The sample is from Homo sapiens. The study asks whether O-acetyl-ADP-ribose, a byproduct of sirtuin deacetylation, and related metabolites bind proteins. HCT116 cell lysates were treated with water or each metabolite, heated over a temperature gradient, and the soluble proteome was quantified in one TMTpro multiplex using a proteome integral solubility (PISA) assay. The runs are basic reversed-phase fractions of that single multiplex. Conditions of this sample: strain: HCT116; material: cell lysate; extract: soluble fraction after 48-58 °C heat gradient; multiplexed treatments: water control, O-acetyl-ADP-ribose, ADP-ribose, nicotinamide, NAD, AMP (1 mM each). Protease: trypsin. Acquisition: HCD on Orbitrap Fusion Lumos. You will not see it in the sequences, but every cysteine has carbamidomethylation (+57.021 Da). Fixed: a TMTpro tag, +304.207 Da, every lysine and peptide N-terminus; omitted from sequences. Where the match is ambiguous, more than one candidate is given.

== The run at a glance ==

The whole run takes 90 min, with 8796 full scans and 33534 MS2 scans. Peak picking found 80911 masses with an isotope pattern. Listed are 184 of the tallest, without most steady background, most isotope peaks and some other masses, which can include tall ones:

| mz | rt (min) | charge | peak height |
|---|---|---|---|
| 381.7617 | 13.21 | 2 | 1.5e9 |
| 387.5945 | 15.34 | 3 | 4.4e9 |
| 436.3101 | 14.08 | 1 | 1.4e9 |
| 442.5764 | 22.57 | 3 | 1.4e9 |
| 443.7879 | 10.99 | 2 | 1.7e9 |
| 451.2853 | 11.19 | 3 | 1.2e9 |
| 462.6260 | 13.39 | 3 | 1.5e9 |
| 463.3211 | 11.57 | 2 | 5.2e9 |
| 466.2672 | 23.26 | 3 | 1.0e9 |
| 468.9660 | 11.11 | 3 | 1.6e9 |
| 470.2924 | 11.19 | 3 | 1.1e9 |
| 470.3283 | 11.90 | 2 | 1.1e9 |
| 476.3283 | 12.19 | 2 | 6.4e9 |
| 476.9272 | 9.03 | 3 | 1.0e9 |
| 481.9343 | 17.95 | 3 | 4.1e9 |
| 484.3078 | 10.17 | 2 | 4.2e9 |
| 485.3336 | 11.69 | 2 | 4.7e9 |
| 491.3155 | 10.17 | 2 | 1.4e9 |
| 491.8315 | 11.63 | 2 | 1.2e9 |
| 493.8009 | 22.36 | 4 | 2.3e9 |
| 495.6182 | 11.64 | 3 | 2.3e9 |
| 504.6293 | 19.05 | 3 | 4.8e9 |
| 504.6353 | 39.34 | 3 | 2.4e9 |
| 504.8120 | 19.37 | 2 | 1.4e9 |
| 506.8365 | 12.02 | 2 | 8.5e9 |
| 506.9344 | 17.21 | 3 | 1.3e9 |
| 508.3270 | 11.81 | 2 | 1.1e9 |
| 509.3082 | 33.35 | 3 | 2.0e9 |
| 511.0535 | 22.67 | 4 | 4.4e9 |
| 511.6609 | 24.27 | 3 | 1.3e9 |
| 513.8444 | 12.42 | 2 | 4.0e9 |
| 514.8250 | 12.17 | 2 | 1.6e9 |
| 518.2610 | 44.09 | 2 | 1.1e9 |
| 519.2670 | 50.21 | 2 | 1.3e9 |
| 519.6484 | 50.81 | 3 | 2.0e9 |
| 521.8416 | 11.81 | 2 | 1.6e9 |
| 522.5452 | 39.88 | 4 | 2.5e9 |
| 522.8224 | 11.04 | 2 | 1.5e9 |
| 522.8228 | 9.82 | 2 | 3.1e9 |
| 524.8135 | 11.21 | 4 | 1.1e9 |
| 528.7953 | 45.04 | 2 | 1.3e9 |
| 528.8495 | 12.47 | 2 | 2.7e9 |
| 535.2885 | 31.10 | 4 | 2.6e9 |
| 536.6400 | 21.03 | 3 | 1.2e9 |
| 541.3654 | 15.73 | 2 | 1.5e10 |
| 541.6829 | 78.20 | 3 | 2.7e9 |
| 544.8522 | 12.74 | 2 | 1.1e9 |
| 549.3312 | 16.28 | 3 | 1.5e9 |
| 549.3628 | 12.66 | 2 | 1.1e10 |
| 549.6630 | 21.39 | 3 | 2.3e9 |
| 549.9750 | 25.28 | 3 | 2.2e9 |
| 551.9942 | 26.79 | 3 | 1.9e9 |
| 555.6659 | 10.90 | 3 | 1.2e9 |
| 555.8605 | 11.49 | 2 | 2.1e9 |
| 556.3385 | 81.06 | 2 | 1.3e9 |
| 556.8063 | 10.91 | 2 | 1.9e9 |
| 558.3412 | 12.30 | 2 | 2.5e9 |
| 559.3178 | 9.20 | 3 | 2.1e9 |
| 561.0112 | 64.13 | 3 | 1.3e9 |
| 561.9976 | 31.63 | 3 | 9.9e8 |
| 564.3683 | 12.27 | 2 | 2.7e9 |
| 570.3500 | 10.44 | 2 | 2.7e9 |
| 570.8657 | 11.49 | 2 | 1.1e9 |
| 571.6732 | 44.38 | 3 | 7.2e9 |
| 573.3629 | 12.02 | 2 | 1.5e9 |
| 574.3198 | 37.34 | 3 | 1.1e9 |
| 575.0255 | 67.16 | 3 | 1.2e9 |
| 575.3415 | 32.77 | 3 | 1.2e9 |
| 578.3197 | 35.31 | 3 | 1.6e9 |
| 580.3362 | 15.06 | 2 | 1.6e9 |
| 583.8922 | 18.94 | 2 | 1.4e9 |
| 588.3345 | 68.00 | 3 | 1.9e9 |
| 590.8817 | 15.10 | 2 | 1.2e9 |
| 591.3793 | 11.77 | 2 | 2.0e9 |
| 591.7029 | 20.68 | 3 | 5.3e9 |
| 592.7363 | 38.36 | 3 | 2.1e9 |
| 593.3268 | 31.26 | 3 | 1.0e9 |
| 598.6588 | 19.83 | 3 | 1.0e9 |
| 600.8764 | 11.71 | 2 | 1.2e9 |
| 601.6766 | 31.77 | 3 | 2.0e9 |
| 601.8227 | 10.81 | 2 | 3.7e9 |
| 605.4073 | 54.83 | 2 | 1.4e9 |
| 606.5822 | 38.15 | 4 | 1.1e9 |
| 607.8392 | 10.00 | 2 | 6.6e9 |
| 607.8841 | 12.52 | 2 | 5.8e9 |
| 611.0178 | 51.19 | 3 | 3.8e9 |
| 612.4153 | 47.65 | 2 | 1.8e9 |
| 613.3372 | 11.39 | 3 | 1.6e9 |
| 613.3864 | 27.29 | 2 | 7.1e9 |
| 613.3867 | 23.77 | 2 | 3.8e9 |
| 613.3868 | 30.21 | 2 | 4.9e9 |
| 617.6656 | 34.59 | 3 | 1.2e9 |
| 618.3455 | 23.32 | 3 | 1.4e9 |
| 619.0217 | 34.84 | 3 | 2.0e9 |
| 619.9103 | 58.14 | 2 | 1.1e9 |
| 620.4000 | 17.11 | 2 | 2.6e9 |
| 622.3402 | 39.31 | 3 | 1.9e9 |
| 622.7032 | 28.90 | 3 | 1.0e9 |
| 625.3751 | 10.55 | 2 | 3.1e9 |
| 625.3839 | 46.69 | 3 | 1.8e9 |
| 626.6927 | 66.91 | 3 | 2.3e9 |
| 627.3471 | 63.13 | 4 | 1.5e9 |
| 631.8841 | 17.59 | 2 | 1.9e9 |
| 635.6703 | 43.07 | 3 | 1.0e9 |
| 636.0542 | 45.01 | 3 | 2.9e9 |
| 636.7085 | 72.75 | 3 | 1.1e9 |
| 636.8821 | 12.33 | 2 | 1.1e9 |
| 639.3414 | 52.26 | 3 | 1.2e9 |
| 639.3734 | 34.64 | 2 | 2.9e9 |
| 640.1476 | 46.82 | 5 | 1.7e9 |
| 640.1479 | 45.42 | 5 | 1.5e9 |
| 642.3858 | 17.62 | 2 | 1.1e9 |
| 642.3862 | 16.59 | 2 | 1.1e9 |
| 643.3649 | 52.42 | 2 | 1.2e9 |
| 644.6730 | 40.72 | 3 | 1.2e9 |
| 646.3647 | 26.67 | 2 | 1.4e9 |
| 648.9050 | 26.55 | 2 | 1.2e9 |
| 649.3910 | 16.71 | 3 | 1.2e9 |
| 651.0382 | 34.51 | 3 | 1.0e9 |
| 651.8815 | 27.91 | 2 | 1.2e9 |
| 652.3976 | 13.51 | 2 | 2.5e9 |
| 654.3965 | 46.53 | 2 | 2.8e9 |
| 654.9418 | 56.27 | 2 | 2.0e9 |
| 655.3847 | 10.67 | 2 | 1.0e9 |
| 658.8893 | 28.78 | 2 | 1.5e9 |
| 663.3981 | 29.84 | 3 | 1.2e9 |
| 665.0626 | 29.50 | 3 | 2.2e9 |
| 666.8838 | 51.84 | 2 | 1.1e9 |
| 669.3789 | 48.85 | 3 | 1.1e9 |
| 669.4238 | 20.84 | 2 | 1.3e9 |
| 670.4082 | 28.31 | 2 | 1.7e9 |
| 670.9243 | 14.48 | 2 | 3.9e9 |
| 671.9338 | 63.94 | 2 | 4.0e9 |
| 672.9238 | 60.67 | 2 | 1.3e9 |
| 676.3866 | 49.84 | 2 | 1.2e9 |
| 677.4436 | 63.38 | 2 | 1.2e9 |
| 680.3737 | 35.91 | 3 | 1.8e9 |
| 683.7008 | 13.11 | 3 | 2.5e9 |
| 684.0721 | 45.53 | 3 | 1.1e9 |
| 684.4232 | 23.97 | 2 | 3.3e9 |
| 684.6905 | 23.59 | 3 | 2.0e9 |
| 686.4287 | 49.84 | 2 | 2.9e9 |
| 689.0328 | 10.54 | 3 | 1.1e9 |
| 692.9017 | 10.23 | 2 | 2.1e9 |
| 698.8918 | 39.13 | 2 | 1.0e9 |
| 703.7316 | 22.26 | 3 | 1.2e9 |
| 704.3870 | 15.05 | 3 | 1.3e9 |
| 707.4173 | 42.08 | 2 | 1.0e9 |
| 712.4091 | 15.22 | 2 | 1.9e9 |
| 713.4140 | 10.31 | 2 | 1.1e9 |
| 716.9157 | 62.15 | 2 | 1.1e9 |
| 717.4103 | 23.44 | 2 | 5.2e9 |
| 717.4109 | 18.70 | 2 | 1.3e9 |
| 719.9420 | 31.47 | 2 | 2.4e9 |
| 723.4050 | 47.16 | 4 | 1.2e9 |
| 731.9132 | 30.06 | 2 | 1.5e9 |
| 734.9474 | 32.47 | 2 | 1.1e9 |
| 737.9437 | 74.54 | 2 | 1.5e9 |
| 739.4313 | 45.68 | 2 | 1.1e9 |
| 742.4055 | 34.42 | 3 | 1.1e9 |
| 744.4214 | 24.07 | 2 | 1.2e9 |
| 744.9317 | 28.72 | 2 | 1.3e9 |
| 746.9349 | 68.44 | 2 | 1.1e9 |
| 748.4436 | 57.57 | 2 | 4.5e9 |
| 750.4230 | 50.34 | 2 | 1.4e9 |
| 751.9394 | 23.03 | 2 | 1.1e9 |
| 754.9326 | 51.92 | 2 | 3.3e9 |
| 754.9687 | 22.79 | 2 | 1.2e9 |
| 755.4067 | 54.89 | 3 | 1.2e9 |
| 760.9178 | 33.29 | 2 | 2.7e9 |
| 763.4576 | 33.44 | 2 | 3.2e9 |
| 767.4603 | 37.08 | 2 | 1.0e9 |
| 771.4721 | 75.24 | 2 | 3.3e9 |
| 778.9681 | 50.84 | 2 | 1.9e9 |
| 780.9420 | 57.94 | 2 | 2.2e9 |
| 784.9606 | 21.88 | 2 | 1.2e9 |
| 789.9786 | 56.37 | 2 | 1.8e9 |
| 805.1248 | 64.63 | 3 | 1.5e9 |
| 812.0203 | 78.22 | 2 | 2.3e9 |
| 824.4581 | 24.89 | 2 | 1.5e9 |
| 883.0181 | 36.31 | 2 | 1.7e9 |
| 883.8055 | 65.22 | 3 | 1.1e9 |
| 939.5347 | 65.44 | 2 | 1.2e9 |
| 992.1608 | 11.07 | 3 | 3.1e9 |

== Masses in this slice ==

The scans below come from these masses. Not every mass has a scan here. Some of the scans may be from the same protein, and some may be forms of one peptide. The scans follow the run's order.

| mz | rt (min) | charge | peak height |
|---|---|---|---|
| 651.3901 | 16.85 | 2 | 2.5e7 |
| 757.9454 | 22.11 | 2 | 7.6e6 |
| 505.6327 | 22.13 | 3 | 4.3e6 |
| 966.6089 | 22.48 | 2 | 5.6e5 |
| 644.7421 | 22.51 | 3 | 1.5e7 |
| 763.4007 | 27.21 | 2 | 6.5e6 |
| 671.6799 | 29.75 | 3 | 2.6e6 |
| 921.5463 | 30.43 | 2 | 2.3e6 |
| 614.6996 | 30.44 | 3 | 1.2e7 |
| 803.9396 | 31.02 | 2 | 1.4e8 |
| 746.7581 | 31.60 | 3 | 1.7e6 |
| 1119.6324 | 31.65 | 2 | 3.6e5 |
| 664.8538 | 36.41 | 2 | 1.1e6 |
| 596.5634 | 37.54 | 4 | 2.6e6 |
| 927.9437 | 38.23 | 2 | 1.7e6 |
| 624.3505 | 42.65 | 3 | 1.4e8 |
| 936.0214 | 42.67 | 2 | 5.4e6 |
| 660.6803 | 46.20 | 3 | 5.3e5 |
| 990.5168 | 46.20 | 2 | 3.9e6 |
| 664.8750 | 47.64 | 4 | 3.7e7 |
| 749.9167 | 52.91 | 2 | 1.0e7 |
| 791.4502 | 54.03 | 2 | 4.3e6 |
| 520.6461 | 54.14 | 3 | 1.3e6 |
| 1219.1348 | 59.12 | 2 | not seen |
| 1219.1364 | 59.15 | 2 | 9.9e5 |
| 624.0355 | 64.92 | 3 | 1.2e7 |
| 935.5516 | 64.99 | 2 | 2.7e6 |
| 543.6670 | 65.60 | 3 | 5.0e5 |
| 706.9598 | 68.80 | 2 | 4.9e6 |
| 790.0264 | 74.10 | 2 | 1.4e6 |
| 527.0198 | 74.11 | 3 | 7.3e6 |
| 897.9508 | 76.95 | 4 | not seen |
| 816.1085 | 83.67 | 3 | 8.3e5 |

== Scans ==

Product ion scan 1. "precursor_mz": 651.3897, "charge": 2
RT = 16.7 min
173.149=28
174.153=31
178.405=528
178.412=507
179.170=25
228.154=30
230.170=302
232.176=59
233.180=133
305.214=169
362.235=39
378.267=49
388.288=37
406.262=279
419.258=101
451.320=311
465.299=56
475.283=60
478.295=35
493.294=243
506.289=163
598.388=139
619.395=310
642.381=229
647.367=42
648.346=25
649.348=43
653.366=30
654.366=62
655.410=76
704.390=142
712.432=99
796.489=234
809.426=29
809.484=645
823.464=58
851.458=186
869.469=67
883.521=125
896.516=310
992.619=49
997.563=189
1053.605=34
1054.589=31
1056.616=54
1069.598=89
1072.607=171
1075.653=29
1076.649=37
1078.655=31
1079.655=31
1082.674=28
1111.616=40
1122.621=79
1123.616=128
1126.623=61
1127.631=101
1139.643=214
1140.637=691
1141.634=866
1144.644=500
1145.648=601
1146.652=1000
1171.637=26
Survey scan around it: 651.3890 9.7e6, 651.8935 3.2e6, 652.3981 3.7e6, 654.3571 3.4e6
Interpreted peaks:
y1: 451.320
y2: 598.388
y3: 655.410
y4: 712.432
y5: 809.484
y6: 896.516
b1: 406.262
b2: 493.294
b4: 647.367
b5: 704.390
b6: 851.458
b2-18: 475.283
a1: 378.267
a2: 465.299
a6: 823.464
precursor-18^2: 642.381
cleaved tag: 305.214
Best match: TSPGGFK
Est. probability: 0.99
Alternatives: none in contention
Protein: Serine/threonine-protein phosphatase 4 regulatory subunit 3B (PPP4R3B, Q5MIZ7)

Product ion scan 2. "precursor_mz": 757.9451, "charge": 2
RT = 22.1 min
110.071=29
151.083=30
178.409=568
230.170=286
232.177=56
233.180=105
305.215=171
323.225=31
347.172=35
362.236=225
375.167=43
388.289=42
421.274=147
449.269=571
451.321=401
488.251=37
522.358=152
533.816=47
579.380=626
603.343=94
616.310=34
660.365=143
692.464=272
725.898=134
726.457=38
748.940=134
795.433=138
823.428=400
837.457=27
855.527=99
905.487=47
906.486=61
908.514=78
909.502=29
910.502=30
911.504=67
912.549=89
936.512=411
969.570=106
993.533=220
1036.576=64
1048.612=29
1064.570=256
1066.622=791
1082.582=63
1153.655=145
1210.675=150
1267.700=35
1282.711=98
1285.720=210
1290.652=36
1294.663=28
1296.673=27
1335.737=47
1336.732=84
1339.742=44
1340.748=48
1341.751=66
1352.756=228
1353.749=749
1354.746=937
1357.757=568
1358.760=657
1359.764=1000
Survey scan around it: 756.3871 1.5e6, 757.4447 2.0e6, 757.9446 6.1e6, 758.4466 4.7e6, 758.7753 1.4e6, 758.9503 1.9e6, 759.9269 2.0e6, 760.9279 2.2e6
Interpreted peaks:
y1: 451.321
y2: 522.358
y3: 579.380
y4: 692.464
y5: 855.527
y6: 912.549
y7: 969.570
y8: 1066.622
y8^2: 533.816
y9: 1153.655
b1: 362.236
b2: 449.269
b4: 603.343
b5: 660.365
b6: 823.428
b7: 936.512
b8: 993.533
b9: 1064.570
a2: 421.274
a6: 795.433
a7: 908.514
a9: 1036.576
precursor-18^2: 748.940
internal-PGGY: 375.167
internal-PGGYL: 488.251
cleaved tag: 305.215
Best match: GSPGGYLGAK
Est. probability: 0.99
Alternatives: none in contention
Protein: Glycylpeptide N-tetradecanoyltransferase 2 (NMT2, O60551)

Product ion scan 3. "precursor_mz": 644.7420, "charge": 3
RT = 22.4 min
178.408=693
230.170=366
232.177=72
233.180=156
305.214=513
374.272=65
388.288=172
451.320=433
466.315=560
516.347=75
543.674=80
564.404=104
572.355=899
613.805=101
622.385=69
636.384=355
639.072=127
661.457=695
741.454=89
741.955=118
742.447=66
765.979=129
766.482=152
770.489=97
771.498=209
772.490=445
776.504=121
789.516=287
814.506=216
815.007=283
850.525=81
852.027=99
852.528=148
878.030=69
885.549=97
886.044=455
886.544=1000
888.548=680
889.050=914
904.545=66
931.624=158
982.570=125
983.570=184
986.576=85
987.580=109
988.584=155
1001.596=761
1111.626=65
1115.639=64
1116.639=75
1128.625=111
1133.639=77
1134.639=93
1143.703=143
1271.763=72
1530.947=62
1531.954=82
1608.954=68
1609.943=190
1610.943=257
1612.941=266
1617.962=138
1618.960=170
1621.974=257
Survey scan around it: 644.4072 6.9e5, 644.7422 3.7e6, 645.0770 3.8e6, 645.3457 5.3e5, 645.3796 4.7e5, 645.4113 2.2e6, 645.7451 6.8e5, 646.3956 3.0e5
Interpreted peaks:
y1: 451.320
y2: 564.404
y3: 661.457
y4: 789.516
y5: 904.545
y6: 1001.596
y8: 1530.947
y8^2: 765.979
b3: 931.624
b3^2: 466.315
b5: 1143.703
b5^2: 572.355
b6: 1271.763
b6^2: 636.384
b8^2: 741.454
y4-17: 772.490
a1: 374.272
precursor-17^3: 639.072
internal-PKPD: 742.447
cleaved tag: 305.214
b8^2+i: 741.955
y8^2+i: 766.482
y8+i: 1531.954
Best match: PPKPDQPLK
Est. probability: 0.99
Alternatives: none in contention
Protein: Eukaryotic translation initiation factor 4B (EIF4B, P23588)

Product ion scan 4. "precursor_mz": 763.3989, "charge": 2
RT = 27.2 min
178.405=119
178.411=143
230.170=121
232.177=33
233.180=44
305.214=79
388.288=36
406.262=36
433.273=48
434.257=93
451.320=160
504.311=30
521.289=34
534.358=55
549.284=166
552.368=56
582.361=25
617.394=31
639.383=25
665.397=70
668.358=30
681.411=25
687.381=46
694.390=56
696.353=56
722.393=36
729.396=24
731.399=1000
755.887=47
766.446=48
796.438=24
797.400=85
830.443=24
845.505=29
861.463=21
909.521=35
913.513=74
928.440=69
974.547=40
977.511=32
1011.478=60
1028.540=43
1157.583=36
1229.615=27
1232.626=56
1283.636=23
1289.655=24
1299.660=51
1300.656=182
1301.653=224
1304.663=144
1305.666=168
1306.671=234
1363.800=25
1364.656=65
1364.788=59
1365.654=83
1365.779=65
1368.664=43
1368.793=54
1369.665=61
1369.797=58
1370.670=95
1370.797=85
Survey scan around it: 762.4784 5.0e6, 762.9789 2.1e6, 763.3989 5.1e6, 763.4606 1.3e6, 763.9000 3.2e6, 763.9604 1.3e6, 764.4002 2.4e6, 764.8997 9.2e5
Interpreted peaks:
y1: 451.320
y2: 582.361
y3: 729.396
y4: 830.443
y5: 977.511
b1: 434.257
b2: 549.284
b3: 696.353
b4: 797.400
y3-64: 665.397
y4-64: 766.446
y5-64: 913.513
y6-64: 1028.540
b6-64: 1011.478
a1: 406.262
a2: 521.289
a3: 668.358
precursor-64^2: 731.399
cleaved tag: 305.214
Best match: EDFTM[Oxidation]MK
Est. probability: 0.55
Alternatives: EDFTMM[Oxidation]K (0.30)
The site of the modification is ambiguous.
Protein: Glycogen [starch] synthase, muscle (GYS1, P13807)

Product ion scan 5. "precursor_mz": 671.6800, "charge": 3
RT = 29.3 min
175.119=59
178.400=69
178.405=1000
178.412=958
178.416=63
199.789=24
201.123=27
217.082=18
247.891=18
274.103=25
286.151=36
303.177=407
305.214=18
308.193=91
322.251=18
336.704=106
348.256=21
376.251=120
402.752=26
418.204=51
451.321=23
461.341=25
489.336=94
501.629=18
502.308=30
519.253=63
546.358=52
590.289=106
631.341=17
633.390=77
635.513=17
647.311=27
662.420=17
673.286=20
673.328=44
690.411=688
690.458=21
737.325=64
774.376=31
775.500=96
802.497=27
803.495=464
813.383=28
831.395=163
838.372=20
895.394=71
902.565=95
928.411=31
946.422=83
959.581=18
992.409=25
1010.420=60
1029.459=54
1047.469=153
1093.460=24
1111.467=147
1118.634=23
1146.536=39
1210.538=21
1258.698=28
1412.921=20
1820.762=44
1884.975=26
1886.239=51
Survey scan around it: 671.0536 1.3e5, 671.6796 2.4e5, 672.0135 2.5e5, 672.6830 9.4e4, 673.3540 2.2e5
Interpreted peaks:
y1: 175.119
y2: 303.177
y3: 418.204
y4: 519.253
y5: 590.289
y6: 737.325
y7: 838.372
y8: 895.394
y9: 1010.420
y10: 1111.467
y11: 1210.538
b1: 376.251
b2: 489.336
b3: 546.358
b4: 633.390
b5: 690.411
b6: 803.495
b7: 902.565
b9: 1118.634
y2-17: 286.151
y6-64: 673.328
y7-64: 774.376
y8-64: 831.395
y9-64: 946.422
y9-18: 992.409
y10-64: 1047.469
y10-18: 1093.460
y11-64: 1146.536
b11-18: 1258.698
a1: 348.256
a2: 461.341
a5: 662.420
a6: 775.500
internal-VT: 201.123
internal-TD: 217.082
internal-TDG: 274.103
cleaved tag: 305.214
Best match: ALGSGLVTDGTM[Oxidation]ATDQR
Est. probability: 0.99
Alternatives: none in contention
Protein: D-2-hydroxyglutarate dehydrogenase, mitochondrial (D2HGDH, Q8N465)

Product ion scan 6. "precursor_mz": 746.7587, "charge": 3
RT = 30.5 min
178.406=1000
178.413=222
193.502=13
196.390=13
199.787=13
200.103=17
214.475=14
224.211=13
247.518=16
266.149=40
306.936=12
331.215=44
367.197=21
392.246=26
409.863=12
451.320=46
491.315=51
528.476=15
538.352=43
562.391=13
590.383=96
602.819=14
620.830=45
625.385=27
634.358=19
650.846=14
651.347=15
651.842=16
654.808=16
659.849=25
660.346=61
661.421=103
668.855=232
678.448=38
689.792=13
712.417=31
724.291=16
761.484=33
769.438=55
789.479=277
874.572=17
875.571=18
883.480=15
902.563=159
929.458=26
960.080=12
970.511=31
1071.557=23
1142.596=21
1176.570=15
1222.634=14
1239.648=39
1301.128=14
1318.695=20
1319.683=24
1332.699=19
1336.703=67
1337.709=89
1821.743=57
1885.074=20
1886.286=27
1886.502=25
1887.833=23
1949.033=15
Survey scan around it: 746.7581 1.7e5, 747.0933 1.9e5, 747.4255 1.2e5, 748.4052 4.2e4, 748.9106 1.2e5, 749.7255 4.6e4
Interpreted peaks:
y1: 451.320
y2: 538.352
y3: 625.385
y4: 712.417
y5: 769.438
y6: 883.480
y7: 970.511
y8: 1071.557
y9: 1142.596
y10: 1239.648
y11: 1336.703
y11^2: 668.855
b1: 392.246
b2: 491.315
b3: 590.383
b4: 661.421
b5: 789.479
b6: 902.563
y10-17: 1222.634
y11-18: 1318.695
y11-17: 1319.683
y11-18^2: 659.849
y11-17^2: 660.346
a3: 562.391
a5: 761.484
a6: 874.572
internal-AQ: 200.103
internal-PPA: 266.149
internal-PPAT: 367.197
a6+i: 875.571
y11+i: 1337.709
Best match: SVVAQIPPATSNGSSSK
Est. probability: 0.99
Alternatives: none in contention
Protein: Serine/threonine-protein phosphatase 4 regulatory subunit 3B (PPP4R3B, Q5MIZ7)

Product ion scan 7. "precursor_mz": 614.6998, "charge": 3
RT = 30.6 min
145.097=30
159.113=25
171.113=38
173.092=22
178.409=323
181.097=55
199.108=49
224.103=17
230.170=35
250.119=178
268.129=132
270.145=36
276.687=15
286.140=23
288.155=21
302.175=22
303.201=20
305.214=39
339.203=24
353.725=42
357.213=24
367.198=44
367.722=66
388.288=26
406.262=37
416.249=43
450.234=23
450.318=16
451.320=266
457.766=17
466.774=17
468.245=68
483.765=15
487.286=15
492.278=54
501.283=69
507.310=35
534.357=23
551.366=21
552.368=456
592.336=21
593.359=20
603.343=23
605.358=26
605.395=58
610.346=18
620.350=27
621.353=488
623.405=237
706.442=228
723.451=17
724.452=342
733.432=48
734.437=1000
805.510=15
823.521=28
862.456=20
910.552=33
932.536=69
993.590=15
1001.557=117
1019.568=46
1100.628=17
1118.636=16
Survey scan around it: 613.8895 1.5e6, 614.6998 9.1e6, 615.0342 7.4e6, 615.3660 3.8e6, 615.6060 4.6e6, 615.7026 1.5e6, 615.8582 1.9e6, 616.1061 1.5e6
Interpreted peaks:
y1: 451.320
y2: 552.368
y2^2: 276.687
y3: 623.405
y4: 724.452
y5: 823.521
y6: 910.552
b1: 406.262
b2: 507.310
b3: 621.353
b4: 734.437
b6: 932.536
b7: 1019.568
b8: 1118.636
y2-18: 534.357
y3-18: 605.395
y3-18^2: 303.201
y4-18: 706.442
y4-18^2: 353.725
y5-18: 805.510
y7-18: 993.590
b3-18: 603.343
b7-18: 1001.557
b8-18: 1100.628
a3: 593.359
internal-TA-28: 145.097
internal-PT-28: 171.113
internal-TA: 173.092
internal-PT-18: 181.097
internal-PT: 199.108
internal-PTS-18: 268.129
internal-TSV-18: 270.145
internal-PTS: 286.140
internal-TSV: 288.155
cleaved tag: 305.214
Best match: TTNLPTSVTATK
Est. probability: 0.99
Alternatives: none in contention
Protein: Serine/threonine-protein phosphatase 4 regulatory subunit 3B (PPP4R3B, Q5MIZ7)

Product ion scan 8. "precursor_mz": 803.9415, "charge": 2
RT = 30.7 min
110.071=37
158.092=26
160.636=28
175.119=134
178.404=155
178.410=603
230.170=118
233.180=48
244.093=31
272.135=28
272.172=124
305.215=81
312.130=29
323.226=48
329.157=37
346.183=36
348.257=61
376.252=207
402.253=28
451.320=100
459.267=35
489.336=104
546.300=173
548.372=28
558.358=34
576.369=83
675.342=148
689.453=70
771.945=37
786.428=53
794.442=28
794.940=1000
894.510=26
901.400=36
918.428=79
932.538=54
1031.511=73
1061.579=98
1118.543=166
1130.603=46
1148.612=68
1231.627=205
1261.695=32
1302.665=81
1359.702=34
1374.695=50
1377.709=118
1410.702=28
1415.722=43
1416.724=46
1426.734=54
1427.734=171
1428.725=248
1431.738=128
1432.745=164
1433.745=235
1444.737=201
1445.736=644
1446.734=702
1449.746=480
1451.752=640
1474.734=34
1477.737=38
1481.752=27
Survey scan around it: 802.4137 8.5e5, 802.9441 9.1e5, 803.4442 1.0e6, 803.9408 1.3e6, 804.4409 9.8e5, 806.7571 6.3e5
Interpreted peaks:
y1: 175.119
y3: 346.183
y4: 459.267
y5: 546.300
y6: 675.342
y8: 918.428
y9: 1031.511
y10: 1118.543
y11: 1231.627
b1: 376.252
b2: 489.336
b3: 576.369
b4: 689.453
b6: 932.538
b7: 1061.579
b8: 1148.612
b9: 1261.695
y1-17: 158.092
y2-17: 272.135
y3-17: 329.157
y8-17: 901.400
b3-18: 558.358
b8-18: 1130.603
b11-17: 1415.722
a1: 348.257
a3: 548.372
precursor-18^2: 794.940
cleaved tag: 305.215
b11-17+i: 1416.724
Best match: ALSLNEESLGNR
Est. probability: 0.99
Alternatives: none in contention
Protein: Eukaryotic translation initiation factor 4B (EIF4B, P23588)

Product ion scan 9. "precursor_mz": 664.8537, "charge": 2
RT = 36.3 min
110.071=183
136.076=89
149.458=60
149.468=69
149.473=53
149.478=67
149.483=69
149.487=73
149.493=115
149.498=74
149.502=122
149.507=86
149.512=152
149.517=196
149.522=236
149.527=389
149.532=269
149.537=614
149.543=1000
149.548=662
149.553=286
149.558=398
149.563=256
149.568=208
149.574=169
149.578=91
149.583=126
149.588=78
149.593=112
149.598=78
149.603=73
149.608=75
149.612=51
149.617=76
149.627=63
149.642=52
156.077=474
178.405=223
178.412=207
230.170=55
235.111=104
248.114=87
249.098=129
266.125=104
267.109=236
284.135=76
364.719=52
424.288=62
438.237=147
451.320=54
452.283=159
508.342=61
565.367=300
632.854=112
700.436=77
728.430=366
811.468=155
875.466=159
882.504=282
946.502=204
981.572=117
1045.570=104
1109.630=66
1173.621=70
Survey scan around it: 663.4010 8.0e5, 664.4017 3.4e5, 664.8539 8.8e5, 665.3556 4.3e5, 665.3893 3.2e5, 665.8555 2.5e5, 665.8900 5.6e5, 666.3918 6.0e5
Interpreted peaks:
y1: 156.077
y2: 284.135
b1: 452.283
b2: 565.367
b3: 728.430
b4: 875.466
b5: 946.502
b6: 1045.570
b7: 1173.621
y2-18: 266.125
y2-17: 267.109
b4-64: 811.468
b5-64: 882.504
b6-64: 981.572
b7-64: 1109.630
a1: 424.288
a3: 700.436
precursor-64^2: 632.854
imm(H): 110.071
imm(Y): 136.076
Best match: FIYM[Oxidation]AVQH
Est. probability: 0.99
Alternatives: none in contention
Protein: Tyrosine-protein phosphatase non-receptor type 11 (PTPN11, Q06124)

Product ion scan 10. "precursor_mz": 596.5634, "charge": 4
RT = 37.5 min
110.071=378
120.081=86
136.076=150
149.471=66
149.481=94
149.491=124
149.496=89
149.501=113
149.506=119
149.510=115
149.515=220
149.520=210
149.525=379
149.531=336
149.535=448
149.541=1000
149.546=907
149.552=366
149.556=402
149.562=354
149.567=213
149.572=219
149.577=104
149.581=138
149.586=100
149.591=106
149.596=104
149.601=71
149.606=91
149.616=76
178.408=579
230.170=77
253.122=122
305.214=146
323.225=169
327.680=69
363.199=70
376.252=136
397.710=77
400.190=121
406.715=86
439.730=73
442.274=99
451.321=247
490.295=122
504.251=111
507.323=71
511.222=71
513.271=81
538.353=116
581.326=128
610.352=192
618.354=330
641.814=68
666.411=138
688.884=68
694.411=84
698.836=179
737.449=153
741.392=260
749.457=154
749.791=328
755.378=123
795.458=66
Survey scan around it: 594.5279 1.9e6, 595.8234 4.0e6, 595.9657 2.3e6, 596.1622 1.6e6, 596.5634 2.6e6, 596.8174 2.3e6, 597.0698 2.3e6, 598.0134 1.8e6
Interpreted peaks:
y1: 451.321
y2: 538.353
y3: 666.411
y4: 737.449
y9^2: 688.884
b3: 610.352
b4: 741.392
b5^2: 439.730
b6^2: 504.251
b8^2: 641.814
b9^2: 698.836
b10^2: 755.378
imm(H): 110.071
imm(F): 120.081
cleaved tag: 305.214
Best match: FSAMHEFQNLHAQSK
Est. probability: 0.90
Alternatives: none in contention
Protein: Glycogen [starch] synthase, muscle (GYS1, P13807)

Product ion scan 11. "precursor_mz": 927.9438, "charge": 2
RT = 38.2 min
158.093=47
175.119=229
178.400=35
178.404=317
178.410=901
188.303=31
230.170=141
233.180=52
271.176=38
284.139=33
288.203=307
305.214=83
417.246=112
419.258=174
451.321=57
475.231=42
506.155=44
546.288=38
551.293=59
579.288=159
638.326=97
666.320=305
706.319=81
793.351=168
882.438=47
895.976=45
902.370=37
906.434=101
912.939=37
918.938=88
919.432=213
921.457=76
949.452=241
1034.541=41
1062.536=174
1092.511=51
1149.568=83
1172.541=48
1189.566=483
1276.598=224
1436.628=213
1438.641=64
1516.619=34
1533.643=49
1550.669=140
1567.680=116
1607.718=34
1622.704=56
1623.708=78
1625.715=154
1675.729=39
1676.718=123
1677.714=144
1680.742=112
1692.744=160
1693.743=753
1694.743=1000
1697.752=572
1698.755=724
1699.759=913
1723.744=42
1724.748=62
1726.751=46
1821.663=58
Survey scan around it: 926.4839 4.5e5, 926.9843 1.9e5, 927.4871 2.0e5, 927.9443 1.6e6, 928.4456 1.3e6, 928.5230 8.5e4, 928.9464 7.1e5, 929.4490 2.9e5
Interpreted peaks:
y1: 175.119
y2: 288.203
y3: 417.246
y4: 546.288
y5: 706.319
y6: 793.351
y7: 906.434
y8: 1092.511
y9: 1189.566
y10: 1276.598
y11: 1436.628
b1: 419.258
b2: 579.288
b3: 666.320
b5: 949.452
b6: 1062.536
b7: 1149.568
b9: 1438.641
b10: 1567.680
y1-17: 158.093
y2-17: 271.176
y9-17: 1172.541
b10-17: 1550.669
a2: 551.293
a3: 638.326
a5: 921.457
a6: 1034.541
precursor-18^2: 918.938
precursor-17^2: 919.432
internal-SCEE: 506.155
cleaved tag: 305.214
Best match: NCSPWLSCEELR
Est. probability: 0.99
Alternatives: none in contention
Protein: Protein O-mannose kinase (POMK, Q9H5K3)

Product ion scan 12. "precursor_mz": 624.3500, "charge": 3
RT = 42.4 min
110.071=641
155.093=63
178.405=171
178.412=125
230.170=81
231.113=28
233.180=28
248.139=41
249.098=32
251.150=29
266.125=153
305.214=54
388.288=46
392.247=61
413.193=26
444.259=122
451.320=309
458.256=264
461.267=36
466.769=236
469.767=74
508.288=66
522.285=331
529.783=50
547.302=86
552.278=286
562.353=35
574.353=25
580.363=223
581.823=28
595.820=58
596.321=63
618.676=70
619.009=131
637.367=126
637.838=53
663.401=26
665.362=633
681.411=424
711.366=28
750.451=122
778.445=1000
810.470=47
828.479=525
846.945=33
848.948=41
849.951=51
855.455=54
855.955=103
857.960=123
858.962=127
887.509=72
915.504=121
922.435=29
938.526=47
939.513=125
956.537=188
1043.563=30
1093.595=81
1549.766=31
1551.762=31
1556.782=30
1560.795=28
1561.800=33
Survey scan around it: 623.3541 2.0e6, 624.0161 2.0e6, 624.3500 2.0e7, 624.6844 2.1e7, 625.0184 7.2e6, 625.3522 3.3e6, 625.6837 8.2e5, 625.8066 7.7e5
Interpreted peaks:
y1: 451.320
y2: 580.363
y3: 681.411
y4: 828.479
y5: 956.537
y6: 1093.595
y6^2: 547.302
b1: 392.247
b2: 552.278
b3: 665.362
b4: 778.445
b5: 915.504
b5^2: 458.256
b6: 1043.563
b6^2: 522.285
b7^2: 595.820
y2-18: 562.353
y3-18: 663.401
y4-18: 810.470
y5-18: 938.526
y5-17: 939.513
y5-18^2: 469.767
a3: 637.367
a4: 750.451
a5: 887.509
precursor-17^3: 618.676
internal-LH: 251.150
internal-HQ: 266.125
internal-HQF: 413.193
imm(H): 110.071
cleaved tag: 305.214
b7^2+i: 596.321
precursor-17^3+i: 619.009
Best match: SCLLHQFTEK
Est. probability: 0.99
Alternatives: none in contention
Protein: Ras-related protein Rab-14 (RAB14, P61106)

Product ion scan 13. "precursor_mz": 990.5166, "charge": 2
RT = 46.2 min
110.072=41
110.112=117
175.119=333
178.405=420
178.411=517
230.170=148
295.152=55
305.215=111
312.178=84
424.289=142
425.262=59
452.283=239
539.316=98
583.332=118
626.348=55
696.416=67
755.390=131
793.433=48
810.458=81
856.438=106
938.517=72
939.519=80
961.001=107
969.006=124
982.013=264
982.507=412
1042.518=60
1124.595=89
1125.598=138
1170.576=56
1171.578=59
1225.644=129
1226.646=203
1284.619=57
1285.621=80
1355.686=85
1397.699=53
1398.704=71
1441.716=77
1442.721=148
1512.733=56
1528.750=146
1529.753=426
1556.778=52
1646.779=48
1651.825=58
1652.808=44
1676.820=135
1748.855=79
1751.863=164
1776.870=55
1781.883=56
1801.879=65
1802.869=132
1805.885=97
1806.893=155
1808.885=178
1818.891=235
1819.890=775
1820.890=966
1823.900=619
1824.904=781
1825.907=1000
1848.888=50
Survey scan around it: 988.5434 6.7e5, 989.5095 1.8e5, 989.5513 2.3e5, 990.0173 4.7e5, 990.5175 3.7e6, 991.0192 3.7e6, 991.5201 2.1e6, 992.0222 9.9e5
Interpreted peaks:
y1: 175.119
y2: 312.178
y3: 425.262
y5: 583.332
y6: 696.416
y7: 810.458
y8: 938.517
y9: 1124.595
y10: 1225.644
y12: 1441.716
y13: 1528.750
b1: 452.283
b2: 539.316
b3: 626.348
b4: 755.390
b5: 856.438
b6: 1042.518
b7: 1170.576
b8: 1284.619
b9: 1397.699
y2-17: 295.152
y7-17: 793.433
b12-17: 1651.825
a1: 424.289
precursor-17^2: 982.013
imm(H): 110.072
cleaved tag: 305.215
y8+i: 939.519
precursor-17^2+i: 982.507
b7+i: 1171.578
b8+i: 1285.621
b9+i: 1398.704
Best match: FSSETWQNLGTLHR
Est. probability: 0.99
Alternatives: none in contention
Protein: Putative protein-lysine deacylase ABHD14B (ABHD14B, Q96IU4)

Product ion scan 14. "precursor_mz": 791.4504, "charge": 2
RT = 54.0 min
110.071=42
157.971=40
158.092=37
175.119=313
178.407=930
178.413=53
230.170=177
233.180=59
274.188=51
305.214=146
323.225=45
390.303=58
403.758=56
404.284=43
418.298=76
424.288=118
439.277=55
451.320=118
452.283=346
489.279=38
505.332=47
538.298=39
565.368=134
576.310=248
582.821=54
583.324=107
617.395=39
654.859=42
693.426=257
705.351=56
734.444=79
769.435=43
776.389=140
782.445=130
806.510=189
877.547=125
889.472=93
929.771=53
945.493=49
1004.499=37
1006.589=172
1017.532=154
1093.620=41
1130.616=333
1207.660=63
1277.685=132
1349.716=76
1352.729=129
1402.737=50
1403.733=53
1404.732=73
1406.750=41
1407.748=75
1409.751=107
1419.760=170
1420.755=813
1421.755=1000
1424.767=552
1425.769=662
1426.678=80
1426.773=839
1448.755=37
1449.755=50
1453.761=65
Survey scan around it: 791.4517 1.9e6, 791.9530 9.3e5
Interpreted peaks:
y1: 175.119
y2: 274.188
y4: 489.279
y5: 576.310
y6: 705.351
y7: 776.389
y8: 889.472
y9: 1017.532
y10: 1130.616
b1: 452.283
b2: 565.368
b3: 693.426
b4: 806.510
b5: 877.547
b6: 1006.589
b7: 1093.620
b8: 1207.660
y1-17: 158.092
a1: 424.288
precursor-18^2: 782.445
cleaved tag: 305.214
Best match: FLQLAESNTVR
Est. probability: 0.99
Alternatives: none in contention
Protein: AMSH-like protease (STAMBPL1, Q96FJ0)

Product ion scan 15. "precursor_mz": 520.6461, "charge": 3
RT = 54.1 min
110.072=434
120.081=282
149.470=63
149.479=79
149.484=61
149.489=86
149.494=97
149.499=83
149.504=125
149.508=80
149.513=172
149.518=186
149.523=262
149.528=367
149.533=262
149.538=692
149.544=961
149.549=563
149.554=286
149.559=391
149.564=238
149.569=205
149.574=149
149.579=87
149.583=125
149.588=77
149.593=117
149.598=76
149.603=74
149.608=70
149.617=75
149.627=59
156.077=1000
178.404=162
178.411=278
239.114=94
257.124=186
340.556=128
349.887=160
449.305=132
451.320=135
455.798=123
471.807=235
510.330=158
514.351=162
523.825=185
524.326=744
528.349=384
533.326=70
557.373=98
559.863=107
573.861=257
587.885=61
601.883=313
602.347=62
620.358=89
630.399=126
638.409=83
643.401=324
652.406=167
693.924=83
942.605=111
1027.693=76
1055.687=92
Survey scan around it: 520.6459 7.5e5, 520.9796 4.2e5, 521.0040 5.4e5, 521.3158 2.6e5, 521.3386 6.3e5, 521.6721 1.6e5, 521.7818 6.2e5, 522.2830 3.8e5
Interpreted peaks:
y1: 156.077
y2: 257.124
b6: 942.605
b6^2: 471.807
b7: 1055.687
b7^2: 528.349
b8^2: 601.883
b9^2: 652.406
y2-18: 239.114
b2-17: 557.373
b9-18^2: 643.401
b10-18^2: 693.924
a7: 1027.693
imm(H): 110.072
imm(F): 120.081
Best match: RLPVATIFTTH
Est. probability: 0.98
Alternatives: none in contention
Protein: Glycogen [starch] synthase, muscle (GYS1, P13807)

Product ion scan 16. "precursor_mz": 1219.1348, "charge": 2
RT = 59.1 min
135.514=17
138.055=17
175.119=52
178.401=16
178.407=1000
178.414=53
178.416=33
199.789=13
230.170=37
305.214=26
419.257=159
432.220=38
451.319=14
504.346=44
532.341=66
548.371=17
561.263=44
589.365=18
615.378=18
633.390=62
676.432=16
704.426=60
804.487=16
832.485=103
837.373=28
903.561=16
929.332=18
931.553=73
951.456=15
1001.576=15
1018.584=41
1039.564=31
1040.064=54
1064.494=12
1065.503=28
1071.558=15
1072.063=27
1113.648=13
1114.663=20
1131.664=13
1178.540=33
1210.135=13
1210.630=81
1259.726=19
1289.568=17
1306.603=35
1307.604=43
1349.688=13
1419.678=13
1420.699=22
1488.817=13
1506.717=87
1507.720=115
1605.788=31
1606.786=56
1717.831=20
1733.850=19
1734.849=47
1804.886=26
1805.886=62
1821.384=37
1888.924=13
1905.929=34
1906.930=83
Interpreted peaks:
y1: 175.119
y3: 432.220
y4: 561.263
y6: 837.373
y8: 1064.494
y9: 1178.540
y10: 1306.603
y11: 1419.678
y12: 1506.717
y13: 1605.788
y14: 1733.850
y15: 1804.886
y16: 1905.929
b1: 419.257
b2: 532.341
b3: 633.390
b4: 704.426
b5: 832.485
b6: 931.553
b7: 1018.584
b8: 1131.664
b9: 1259.726
y10-17: 1289.568
b3-18: 615.378
b8-18: 1113.648
a2: 504.346
a4: 676.432
a5: 804.487
a6: 903.561
precursor-18^2: 1210.135
precursor-17^2: 1210.630
cleaved tag: 305.214
y10+i: 1307.604
y12+i: 1507.720
y13+i: 1606.786
Best match: NITAQVSIQNNLFEEQER
Est. probability: 0.99
Alternatives: none in contention
Protein: TRAF-type zinc finger domain-containing protein 1 (TRAFD1, O14545)

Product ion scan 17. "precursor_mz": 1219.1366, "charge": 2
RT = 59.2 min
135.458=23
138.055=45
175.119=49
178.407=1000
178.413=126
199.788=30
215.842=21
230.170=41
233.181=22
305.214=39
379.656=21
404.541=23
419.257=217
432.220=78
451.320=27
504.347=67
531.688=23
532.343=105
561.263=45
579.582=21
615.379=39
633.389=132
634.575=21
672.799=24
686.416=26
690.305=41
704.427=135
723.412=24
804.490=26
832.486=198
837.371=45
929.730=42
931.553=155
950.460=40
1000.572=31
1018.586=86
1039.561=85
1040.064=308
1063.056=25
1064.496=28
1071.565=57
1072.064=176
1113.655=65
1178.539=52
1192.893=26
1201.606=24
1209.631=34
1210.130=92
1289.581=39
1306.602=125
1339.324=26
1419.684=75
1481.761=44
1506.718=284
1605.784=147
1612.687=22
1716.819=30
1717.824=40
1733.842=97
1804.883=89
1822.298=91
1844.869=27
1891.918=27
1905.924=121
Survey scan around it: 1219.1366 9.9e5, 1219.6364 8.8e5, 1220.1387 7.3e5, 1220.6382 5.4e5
Same precursor as scan 16 and at about the same time. Recurring here: that scan's y9, y10, y11, y12, y13, y14, y15 and y16.
Interpreted peaks:
y1: 175.119
y3: 432.220
y4: 561.263
y5: 690.305
y6: 837.371
y7: 950.460
y8: 1064.496
y9: 1178.539
y10: 1306.602
y11: 1419.684
y12: 1506.718
y13: 1605.784
y14: 1733.842
y15: 1804.883
y16: 1905.924
b1: 419.257
b2: 532.343
b3: 633.389
b4: 704.427
b5: 832.486
b6: 931.553
b7: 1018.586
y10-17: 1289.581
y14-17: 1716.819
b3-18: 615.379
b4-18: 686.416
b7-18: 1000.572
b8-18: 1113.655
a2: 504.347
a5: 804.490
precursor-18^2: 1210.130
cleaved tag: 305.214
y14-17+i: 1717.824
Best match: NITAQVSIQNNLFEEQER
Est. probability: 0.99
Alternatives: none in contention
Protein: TRAF-type zinc finger domain-containing protein 1 (TRAFD1, O14545)

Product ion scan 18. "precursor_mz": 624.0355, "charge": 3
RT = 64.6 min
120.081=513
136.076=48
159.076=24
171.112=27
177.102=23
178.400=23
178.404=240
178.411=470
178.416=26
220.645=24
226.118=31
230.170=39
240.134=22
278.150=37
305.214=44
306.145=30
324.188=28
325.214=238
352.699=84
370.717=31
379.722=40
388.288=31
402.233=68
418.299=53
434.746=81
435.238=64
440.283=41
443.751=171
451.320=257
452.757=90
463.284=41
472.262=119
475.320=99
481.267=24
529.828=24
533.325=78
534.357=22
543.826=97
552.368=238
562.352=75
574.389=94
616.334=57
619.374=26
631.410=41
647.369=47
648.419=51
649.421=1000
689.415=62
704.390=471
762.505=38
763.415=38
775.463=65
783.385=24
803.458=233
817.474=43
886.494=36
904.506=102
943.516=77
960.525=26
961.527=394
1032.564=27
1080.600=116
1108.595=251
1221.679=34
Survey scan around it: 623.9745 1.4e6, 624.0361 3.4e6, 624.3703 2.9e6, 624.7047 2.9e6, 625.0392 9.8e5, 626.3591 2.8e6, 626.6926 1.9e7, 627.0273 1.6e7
Interpreted peaks:
y1: 451.320
y2: 552.368
y3: 649.421
y3^2: 325.214
y4: 762.505
b1: 418.299
b2: 533.325
b3: 647.369
b4: 704.390
b5: 803.458
b6: 904.506
b7: 961.527
b8: 1108.595
b9: 1221.679
y2-18: 534.357
y3-18: 631.410
b6-18: 886.494
b7-18: 943.516
a3: 619.374
a5: 775.463
a8: 1080.600
internal-TG: 159.076
internal-TGF: 306.145
imm(F): 120.081
cleaved tag: 305.214
Best match: LDNGVTGFIPTK
Est. probability: 0.99
Alternatives: none in contention
Protein: Transcription elongation factor SPT6 (SUPT6H, Q7KZ85)

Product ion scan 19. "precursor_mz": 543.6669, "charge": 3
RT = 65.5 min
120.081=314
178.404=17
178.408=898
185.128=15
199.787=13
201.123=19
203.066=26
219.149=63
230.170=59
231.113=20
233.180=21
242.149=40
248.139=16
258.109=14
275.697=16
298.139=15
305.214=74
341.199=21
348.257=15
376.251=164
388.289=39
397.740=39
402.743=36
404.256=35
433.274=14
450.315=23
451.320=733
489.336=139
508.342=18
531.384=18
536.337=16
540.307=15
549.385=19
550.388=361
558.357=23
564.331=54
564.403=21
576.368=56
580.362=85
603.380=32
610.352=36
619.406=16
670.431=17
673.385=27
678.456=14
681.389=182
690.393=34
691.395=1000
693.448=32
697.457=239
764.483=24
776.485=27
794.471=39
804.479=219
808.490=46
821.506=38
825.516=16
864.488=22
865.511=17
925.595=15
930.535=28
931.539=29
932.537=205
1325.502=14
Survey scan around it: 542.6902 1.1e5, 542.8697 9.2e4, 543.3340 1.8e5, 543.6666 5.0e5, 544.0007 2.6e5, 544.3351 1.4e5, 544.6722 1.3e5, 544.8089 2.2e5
Interpreted peaks:
y1: 451.320
y2: 550.388
y2^2: 275.697
y3: 697.457
y4: 825.516
b1: 376.251
b2: 489.336
b3: 576.368
b4: 691.395
b5: 804.479
b6: 932.537
y4-17: 808.490
b3-18: 558.357
b4-18: 673.385
a1: 348.257
a5: 776.485
internal-LS: 201.123
internal-SD: 203.066
internal-LQ: 242.149
imm(F): 120.081
cleaved tag: 305.214
Best match: ALSDLQFVK
Est. probability: 0.98
Alternatives: none in contention
Protein: Metal transporter CNNM2 (CNNM2, Q9H8M5)

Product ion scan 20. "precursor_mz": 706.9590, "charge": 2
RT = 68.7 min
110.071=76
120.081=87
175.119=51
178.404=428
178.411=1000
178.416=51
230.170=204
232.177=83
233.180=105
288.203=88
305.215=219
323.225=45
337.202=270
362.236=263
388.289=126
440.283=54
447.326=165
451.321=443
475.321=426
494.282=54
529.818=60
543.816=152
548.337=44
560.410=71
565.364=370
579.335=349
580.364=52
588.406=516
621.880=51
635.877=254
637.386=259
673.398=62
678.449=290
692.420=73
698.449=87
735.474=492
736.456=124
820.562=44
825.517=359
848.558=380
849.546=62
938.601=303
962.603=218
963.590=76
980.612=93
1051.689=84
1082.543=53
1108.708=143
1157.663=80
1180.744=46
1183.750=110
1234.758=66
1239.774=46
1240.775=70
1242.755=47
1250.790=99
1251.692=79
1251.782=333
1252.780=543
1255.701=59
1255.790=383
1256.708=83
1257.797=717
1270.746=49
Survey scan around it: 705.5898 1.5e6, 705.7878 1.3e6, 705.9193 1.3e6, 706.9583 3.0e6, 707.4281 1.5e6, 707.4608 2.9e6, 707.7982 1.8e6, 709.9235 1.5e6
Interpreted peaks:
y1: 451.321
y2: 565.364
y3: 678.449
y4: 825.517
y5: 938.601
y6: 1051.689
b1: 362.236
b2: 475.321
b3: 588.406
b4: 735.474
b5: 848.558
b6: 962.603
y2-17: 548.337
a2: 447.326
a3: 560.410
a5: 820.562
precursor-17^2: 698.449
imm(F): 120.081
cleaved tag: 305.215
Best match: GILFLNK
Est. probability: 0.90
Alternatives: GLLFINK (0.05)
Mass alone cannot separate the I and L versions.
Protein: Serine/threonine-protein phosphatase 4 regulatory subunit 3B (PPP4R3B, Q5MIZ7) (or a close relative)

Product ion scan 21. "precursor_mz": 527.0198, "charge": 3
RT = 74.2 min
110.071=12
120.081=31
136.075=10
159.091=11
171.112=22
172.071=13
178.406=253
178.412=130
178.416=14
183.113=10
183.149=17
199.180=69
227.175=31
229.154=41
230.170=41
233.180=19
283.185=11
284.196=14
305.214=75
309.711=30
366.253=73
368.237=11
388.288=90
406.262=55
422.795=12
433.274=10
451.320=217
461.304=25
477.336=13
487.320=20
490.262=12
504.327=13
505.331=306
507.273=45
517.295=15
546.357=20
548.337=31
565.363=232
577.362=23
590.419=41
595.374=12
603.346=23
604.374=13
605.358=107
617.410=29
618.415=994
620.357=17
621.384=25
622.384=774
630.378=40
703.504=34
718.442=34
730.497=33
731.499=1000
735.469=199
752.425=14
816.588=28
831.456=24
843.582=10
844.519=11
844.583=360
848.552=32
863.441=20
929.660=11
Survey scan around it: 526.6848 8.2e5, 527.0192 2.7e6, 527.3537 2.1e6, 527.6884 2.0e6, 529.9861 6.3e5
Interpreted peaks:
y1: 451.320
y2: 565.363
y2^2: 283.185
y3: 622.384
y4: 735.469
y4^2: 368.237
y5: 848.552
b1: 406.262
b2: 505.331
b3: 618.415
b4: 731.499
b5: 844.583
y2-17: 548.337
y3-18: 604.374
y3-17: 605.358
y4-17: 718.442
b2-18: 487.320
a2: 477.336
a3: 590.419
a4: 703.504
a5: 816.588
internal-IG: 171.112
internal-GN: 172.071
internal-II-28: 199.180
internal-II: 227.175
internal-LIG: 284.196
cleaved tag: 305.214
Best match: TVIILIGNK
Est. probability: 0.99
Alternatives: none in contention
Protein: Ras-related protein Rab-14 (RAB14, P61106)

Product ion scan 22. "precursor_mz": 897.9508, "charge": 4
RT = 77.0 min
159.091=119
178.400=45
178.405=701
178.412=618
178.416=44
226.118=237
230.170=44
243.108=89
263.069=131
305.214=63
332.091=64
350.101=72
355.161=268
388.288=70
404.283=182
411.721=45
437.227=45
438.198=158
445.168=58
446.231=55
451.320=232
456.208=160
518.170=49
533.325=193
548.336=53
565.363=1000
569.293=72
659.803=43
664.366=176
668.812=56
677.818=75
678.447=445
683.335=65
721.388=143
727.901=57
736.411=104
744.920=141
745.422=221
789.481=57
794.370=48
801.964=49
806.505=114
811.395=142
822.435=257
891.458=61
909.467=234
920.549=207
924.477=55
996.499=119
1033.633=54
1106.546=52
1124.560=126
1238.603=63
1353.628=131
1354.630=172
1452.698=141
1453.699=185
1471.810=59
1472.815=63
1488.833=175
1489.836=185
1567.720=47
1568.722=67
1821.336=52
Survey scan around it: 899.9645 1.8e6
Interpreted peaks:
y1: 451.320
y2: 565.363
y3: 678.447
y4: 806.505
y5: 920.549
y6: 1033.633
y10: 1488.833
y10^2: 744.920
b1: 404.283
b2: 533.325
b3: 664.366
b4: 721.388
b5: 822.435
b6: 909.467
b7: 996.499
b8: 1124.560
b9: 1238.603
b10: 1353.628
b11: 1452.698
b12: 1567.720
y2-17: 548.336
y4-17: 789.481
y10-17: 1471.810
y10-17^2: 736.411
b6-18: 891.458
b8-18: 1106.546
internal-PQ: 226.118
internal-QN: 243.108
internal-DM[Oxidation]: 263.069
internal-DM[Oxidation]S-18: 332.091
internal-DM[Oxidation]S: 350.101
internal-PQE: 355.161
internal-SQND: 445.168
internal-PQET: 456.208
internal-PQETL: 569.293
internal-PQETLN: 683.335
imm(W): 159.091
cleaved tag: 305.214
y10^2+i: 745.422
b10+i: 1354.630
b11+i: 1453.699
y10-17+i: 1472.815
y10+i: 1489.836
b12+i: 1568.722
Best match: VEMGTSSQNDVDM[Oxidation]SWIPQETLNQINK
Est. probability: 0.99
Alternatives: none in contention
Protein: Translocon-associated protein subunit alpha (SSR1, P43307)

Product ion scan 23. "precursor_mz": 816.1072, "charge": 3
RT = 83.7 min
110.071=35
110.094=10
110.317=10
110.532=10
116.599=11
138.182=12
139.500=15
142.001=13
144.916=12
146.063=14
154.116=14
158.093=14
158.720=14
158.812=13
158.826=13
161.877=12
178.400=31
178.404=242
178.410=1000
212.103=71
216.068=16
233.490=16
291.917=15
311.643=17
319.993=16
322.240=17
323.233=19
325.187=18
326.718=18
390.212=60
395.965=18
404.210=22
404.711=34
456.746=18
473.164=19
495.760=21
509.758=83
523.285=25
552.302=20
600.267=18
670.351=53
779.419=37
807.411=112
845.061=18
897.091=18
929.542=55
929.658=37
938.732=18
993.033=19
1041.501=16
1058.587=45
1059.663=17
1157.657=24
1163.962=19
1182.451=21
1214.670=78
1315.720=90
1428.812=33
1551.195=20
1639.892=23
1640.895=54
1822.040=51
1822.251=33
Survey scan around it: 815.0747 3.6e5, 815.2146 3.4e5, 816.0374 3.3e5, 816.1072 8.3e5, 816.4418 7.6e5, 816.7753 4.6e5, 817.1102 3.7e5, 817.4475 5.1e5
Interpreted peaks:
y8: 929.542
y9: 1058.587
y10: 1157.657
y11: 1214.670
y12: 1315.720
y13: 1428.812
y15: 1639.892
b1: 523.285
b2: 670.351
b3: 807.411
b3^2: 404.210
b5^2: 509.758
y1-17: 158.093
a3: 779.419
internal-PNI: 325.187
imm(H): 110.071
Best match: W[Dioxidation]FHPNITGVEAENLLLTR
Est. probability: 0.90
Alternatives: none in contention
Protein: Tyrosine-protein phosphatase non-receptor type 11 (PTPN11, Q06124)

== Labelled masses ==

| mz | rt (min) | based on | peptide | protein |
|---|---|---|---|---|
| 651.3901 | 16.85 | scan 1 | TSPGGFK | PPP4R3B |
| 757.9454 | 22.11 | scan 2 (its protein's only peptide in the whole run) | GSPGGYLGAK | NMT2 (rests on one peptide) |
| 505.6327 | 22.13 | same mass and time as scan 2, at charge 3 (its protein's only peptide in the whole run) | GSPGGYLGAK | NMT2 (rests on one peptide) |
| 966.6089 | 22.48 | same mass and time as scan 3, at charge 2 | PPKPDQPLK | EIF4B |
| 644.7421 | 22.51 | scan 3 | PPKPDQPLK | EIF4B |
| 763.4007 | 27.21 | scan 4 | EDFTM[Oxidation]MK (site uncertain) | GYS1 |
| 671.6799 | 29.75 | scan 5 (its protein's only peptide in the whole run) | ALGSGLVTDGTM[Oxidation]ATDQR | D2HGDH (rests on one peptide) |
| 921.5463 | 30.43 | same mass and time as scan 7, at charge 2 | TTNLPTSVTATK | PPP4R3B |
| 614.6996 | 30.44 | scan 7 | TTNLPTSVTATK | PPP4R3B |
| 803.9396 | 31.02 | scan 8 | ALSLNEESLGNR | EIF4B |
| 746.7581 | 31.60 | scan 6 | SVVAQIPPATSNGSSSK | PPP4R3B |
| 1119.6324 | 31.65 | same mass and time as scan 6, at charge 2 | SVVAQIPPATSNGSSSK | PPP4R3B |
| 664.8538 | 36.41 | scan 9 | FIYM[Oxidation]AVQH | PTPN11 |
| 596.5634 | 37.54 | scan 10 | FSAMHEFQNLHAQSK | GYS1 |
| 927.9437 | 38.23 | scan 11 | NCSPWLSCEELR | POMK |
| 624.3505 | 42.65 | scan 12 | SCLLHQFTEK | RAB14 |
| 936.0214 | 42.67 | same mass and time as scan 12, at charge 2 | SCLLHQFTEK | RAB14 |
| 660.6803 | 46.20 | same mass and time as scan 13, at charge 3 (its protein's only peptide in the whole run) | FSSETWQNLGTLHR | ABHD14B (rests on one peptide) |
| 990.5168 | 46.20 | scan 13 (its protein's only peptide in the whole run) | FSSETWQNLGTLHR | ABHD14B (rests on one peptide) |
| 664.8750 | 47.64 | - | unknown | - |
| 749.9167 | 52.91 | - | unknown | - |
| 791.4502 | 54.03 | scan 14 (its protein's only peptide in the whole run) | FLQLAESNTVR | STAMBPL1 (rests on one peptide) |
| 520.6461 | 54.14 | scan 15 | RLPVATIFTTH | GYS1 |
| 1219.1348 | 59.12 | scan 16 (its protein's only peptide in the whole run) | NITAQVSIQNNLFEEQER | TRAFD1 (rests on one peptide) |
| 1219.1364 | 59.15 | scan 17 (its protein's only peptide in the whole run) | NITAQVSIQNNLFEEQER | TRAFD1 (rests on one peptide) |
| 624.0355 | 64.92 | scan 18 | LDNGVTGFIPTK | SUPT6H |
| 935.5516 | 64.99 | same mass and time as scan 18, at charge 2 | LDNGVTGFIPTK | SUPT6H |
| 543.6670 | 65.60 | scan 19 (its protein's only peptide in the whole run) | ALSDLQFVK | CNNM2 (rests on one peptide) |
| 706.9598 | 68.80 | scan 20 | GILFLNK | PPP4R3B (or a close relative) |
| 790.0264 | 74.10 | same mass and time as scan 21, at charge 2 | TVIILIGNK | RAB14 |
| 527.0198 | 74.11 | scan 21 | TVIILIGNK | RAB14 |
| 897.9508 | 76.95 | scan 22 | VEMGTSSQNDVDM[Oxidation]SWIPQETLNQINK | SSR1 |
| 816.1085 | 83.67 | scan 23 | W[Dioxidation]FHPNITGVEAENLLLTR | PTPN11 |

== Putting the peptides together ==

- Scans 1, 6, 7 and 20: 4 peptides of Serine/threonine-protein phosphatase 4 regulatory subunit 3B (PPP4R3B, Q5MIZ7). These scans cover residues 200-206, 767-773 and 790-818 of its 849 residues. 1 of the peptides could also come from a close relative.
- Scans 3 and 8: 2 peptides of Eukaryotic translation initiation factor 4B (EIF4B, P23588). These scans cover residues 153-164 and 464-472 of its 611 residues.
- Scans 4, 10 and 15: 3 peptides of Glycogen [starch] synthase, muscle (GYS1, P13807). These scans cover residues 195-205, 287-301 and 423-429 of its 737 residues.
- Scans 9 and 23: 2 peptides of Tyrosine-protein phosphatase non-receptor type 11 (PTPN11, Q06124). These scans cover residues 6-23 and 513-520 of its 593 residues.
- Scans 12 and 21: 2 peptides of Ras-related protein Rab-14 (RAB14, P61106). These scans cover residues 25-34 and 117-125 of its 215 residues.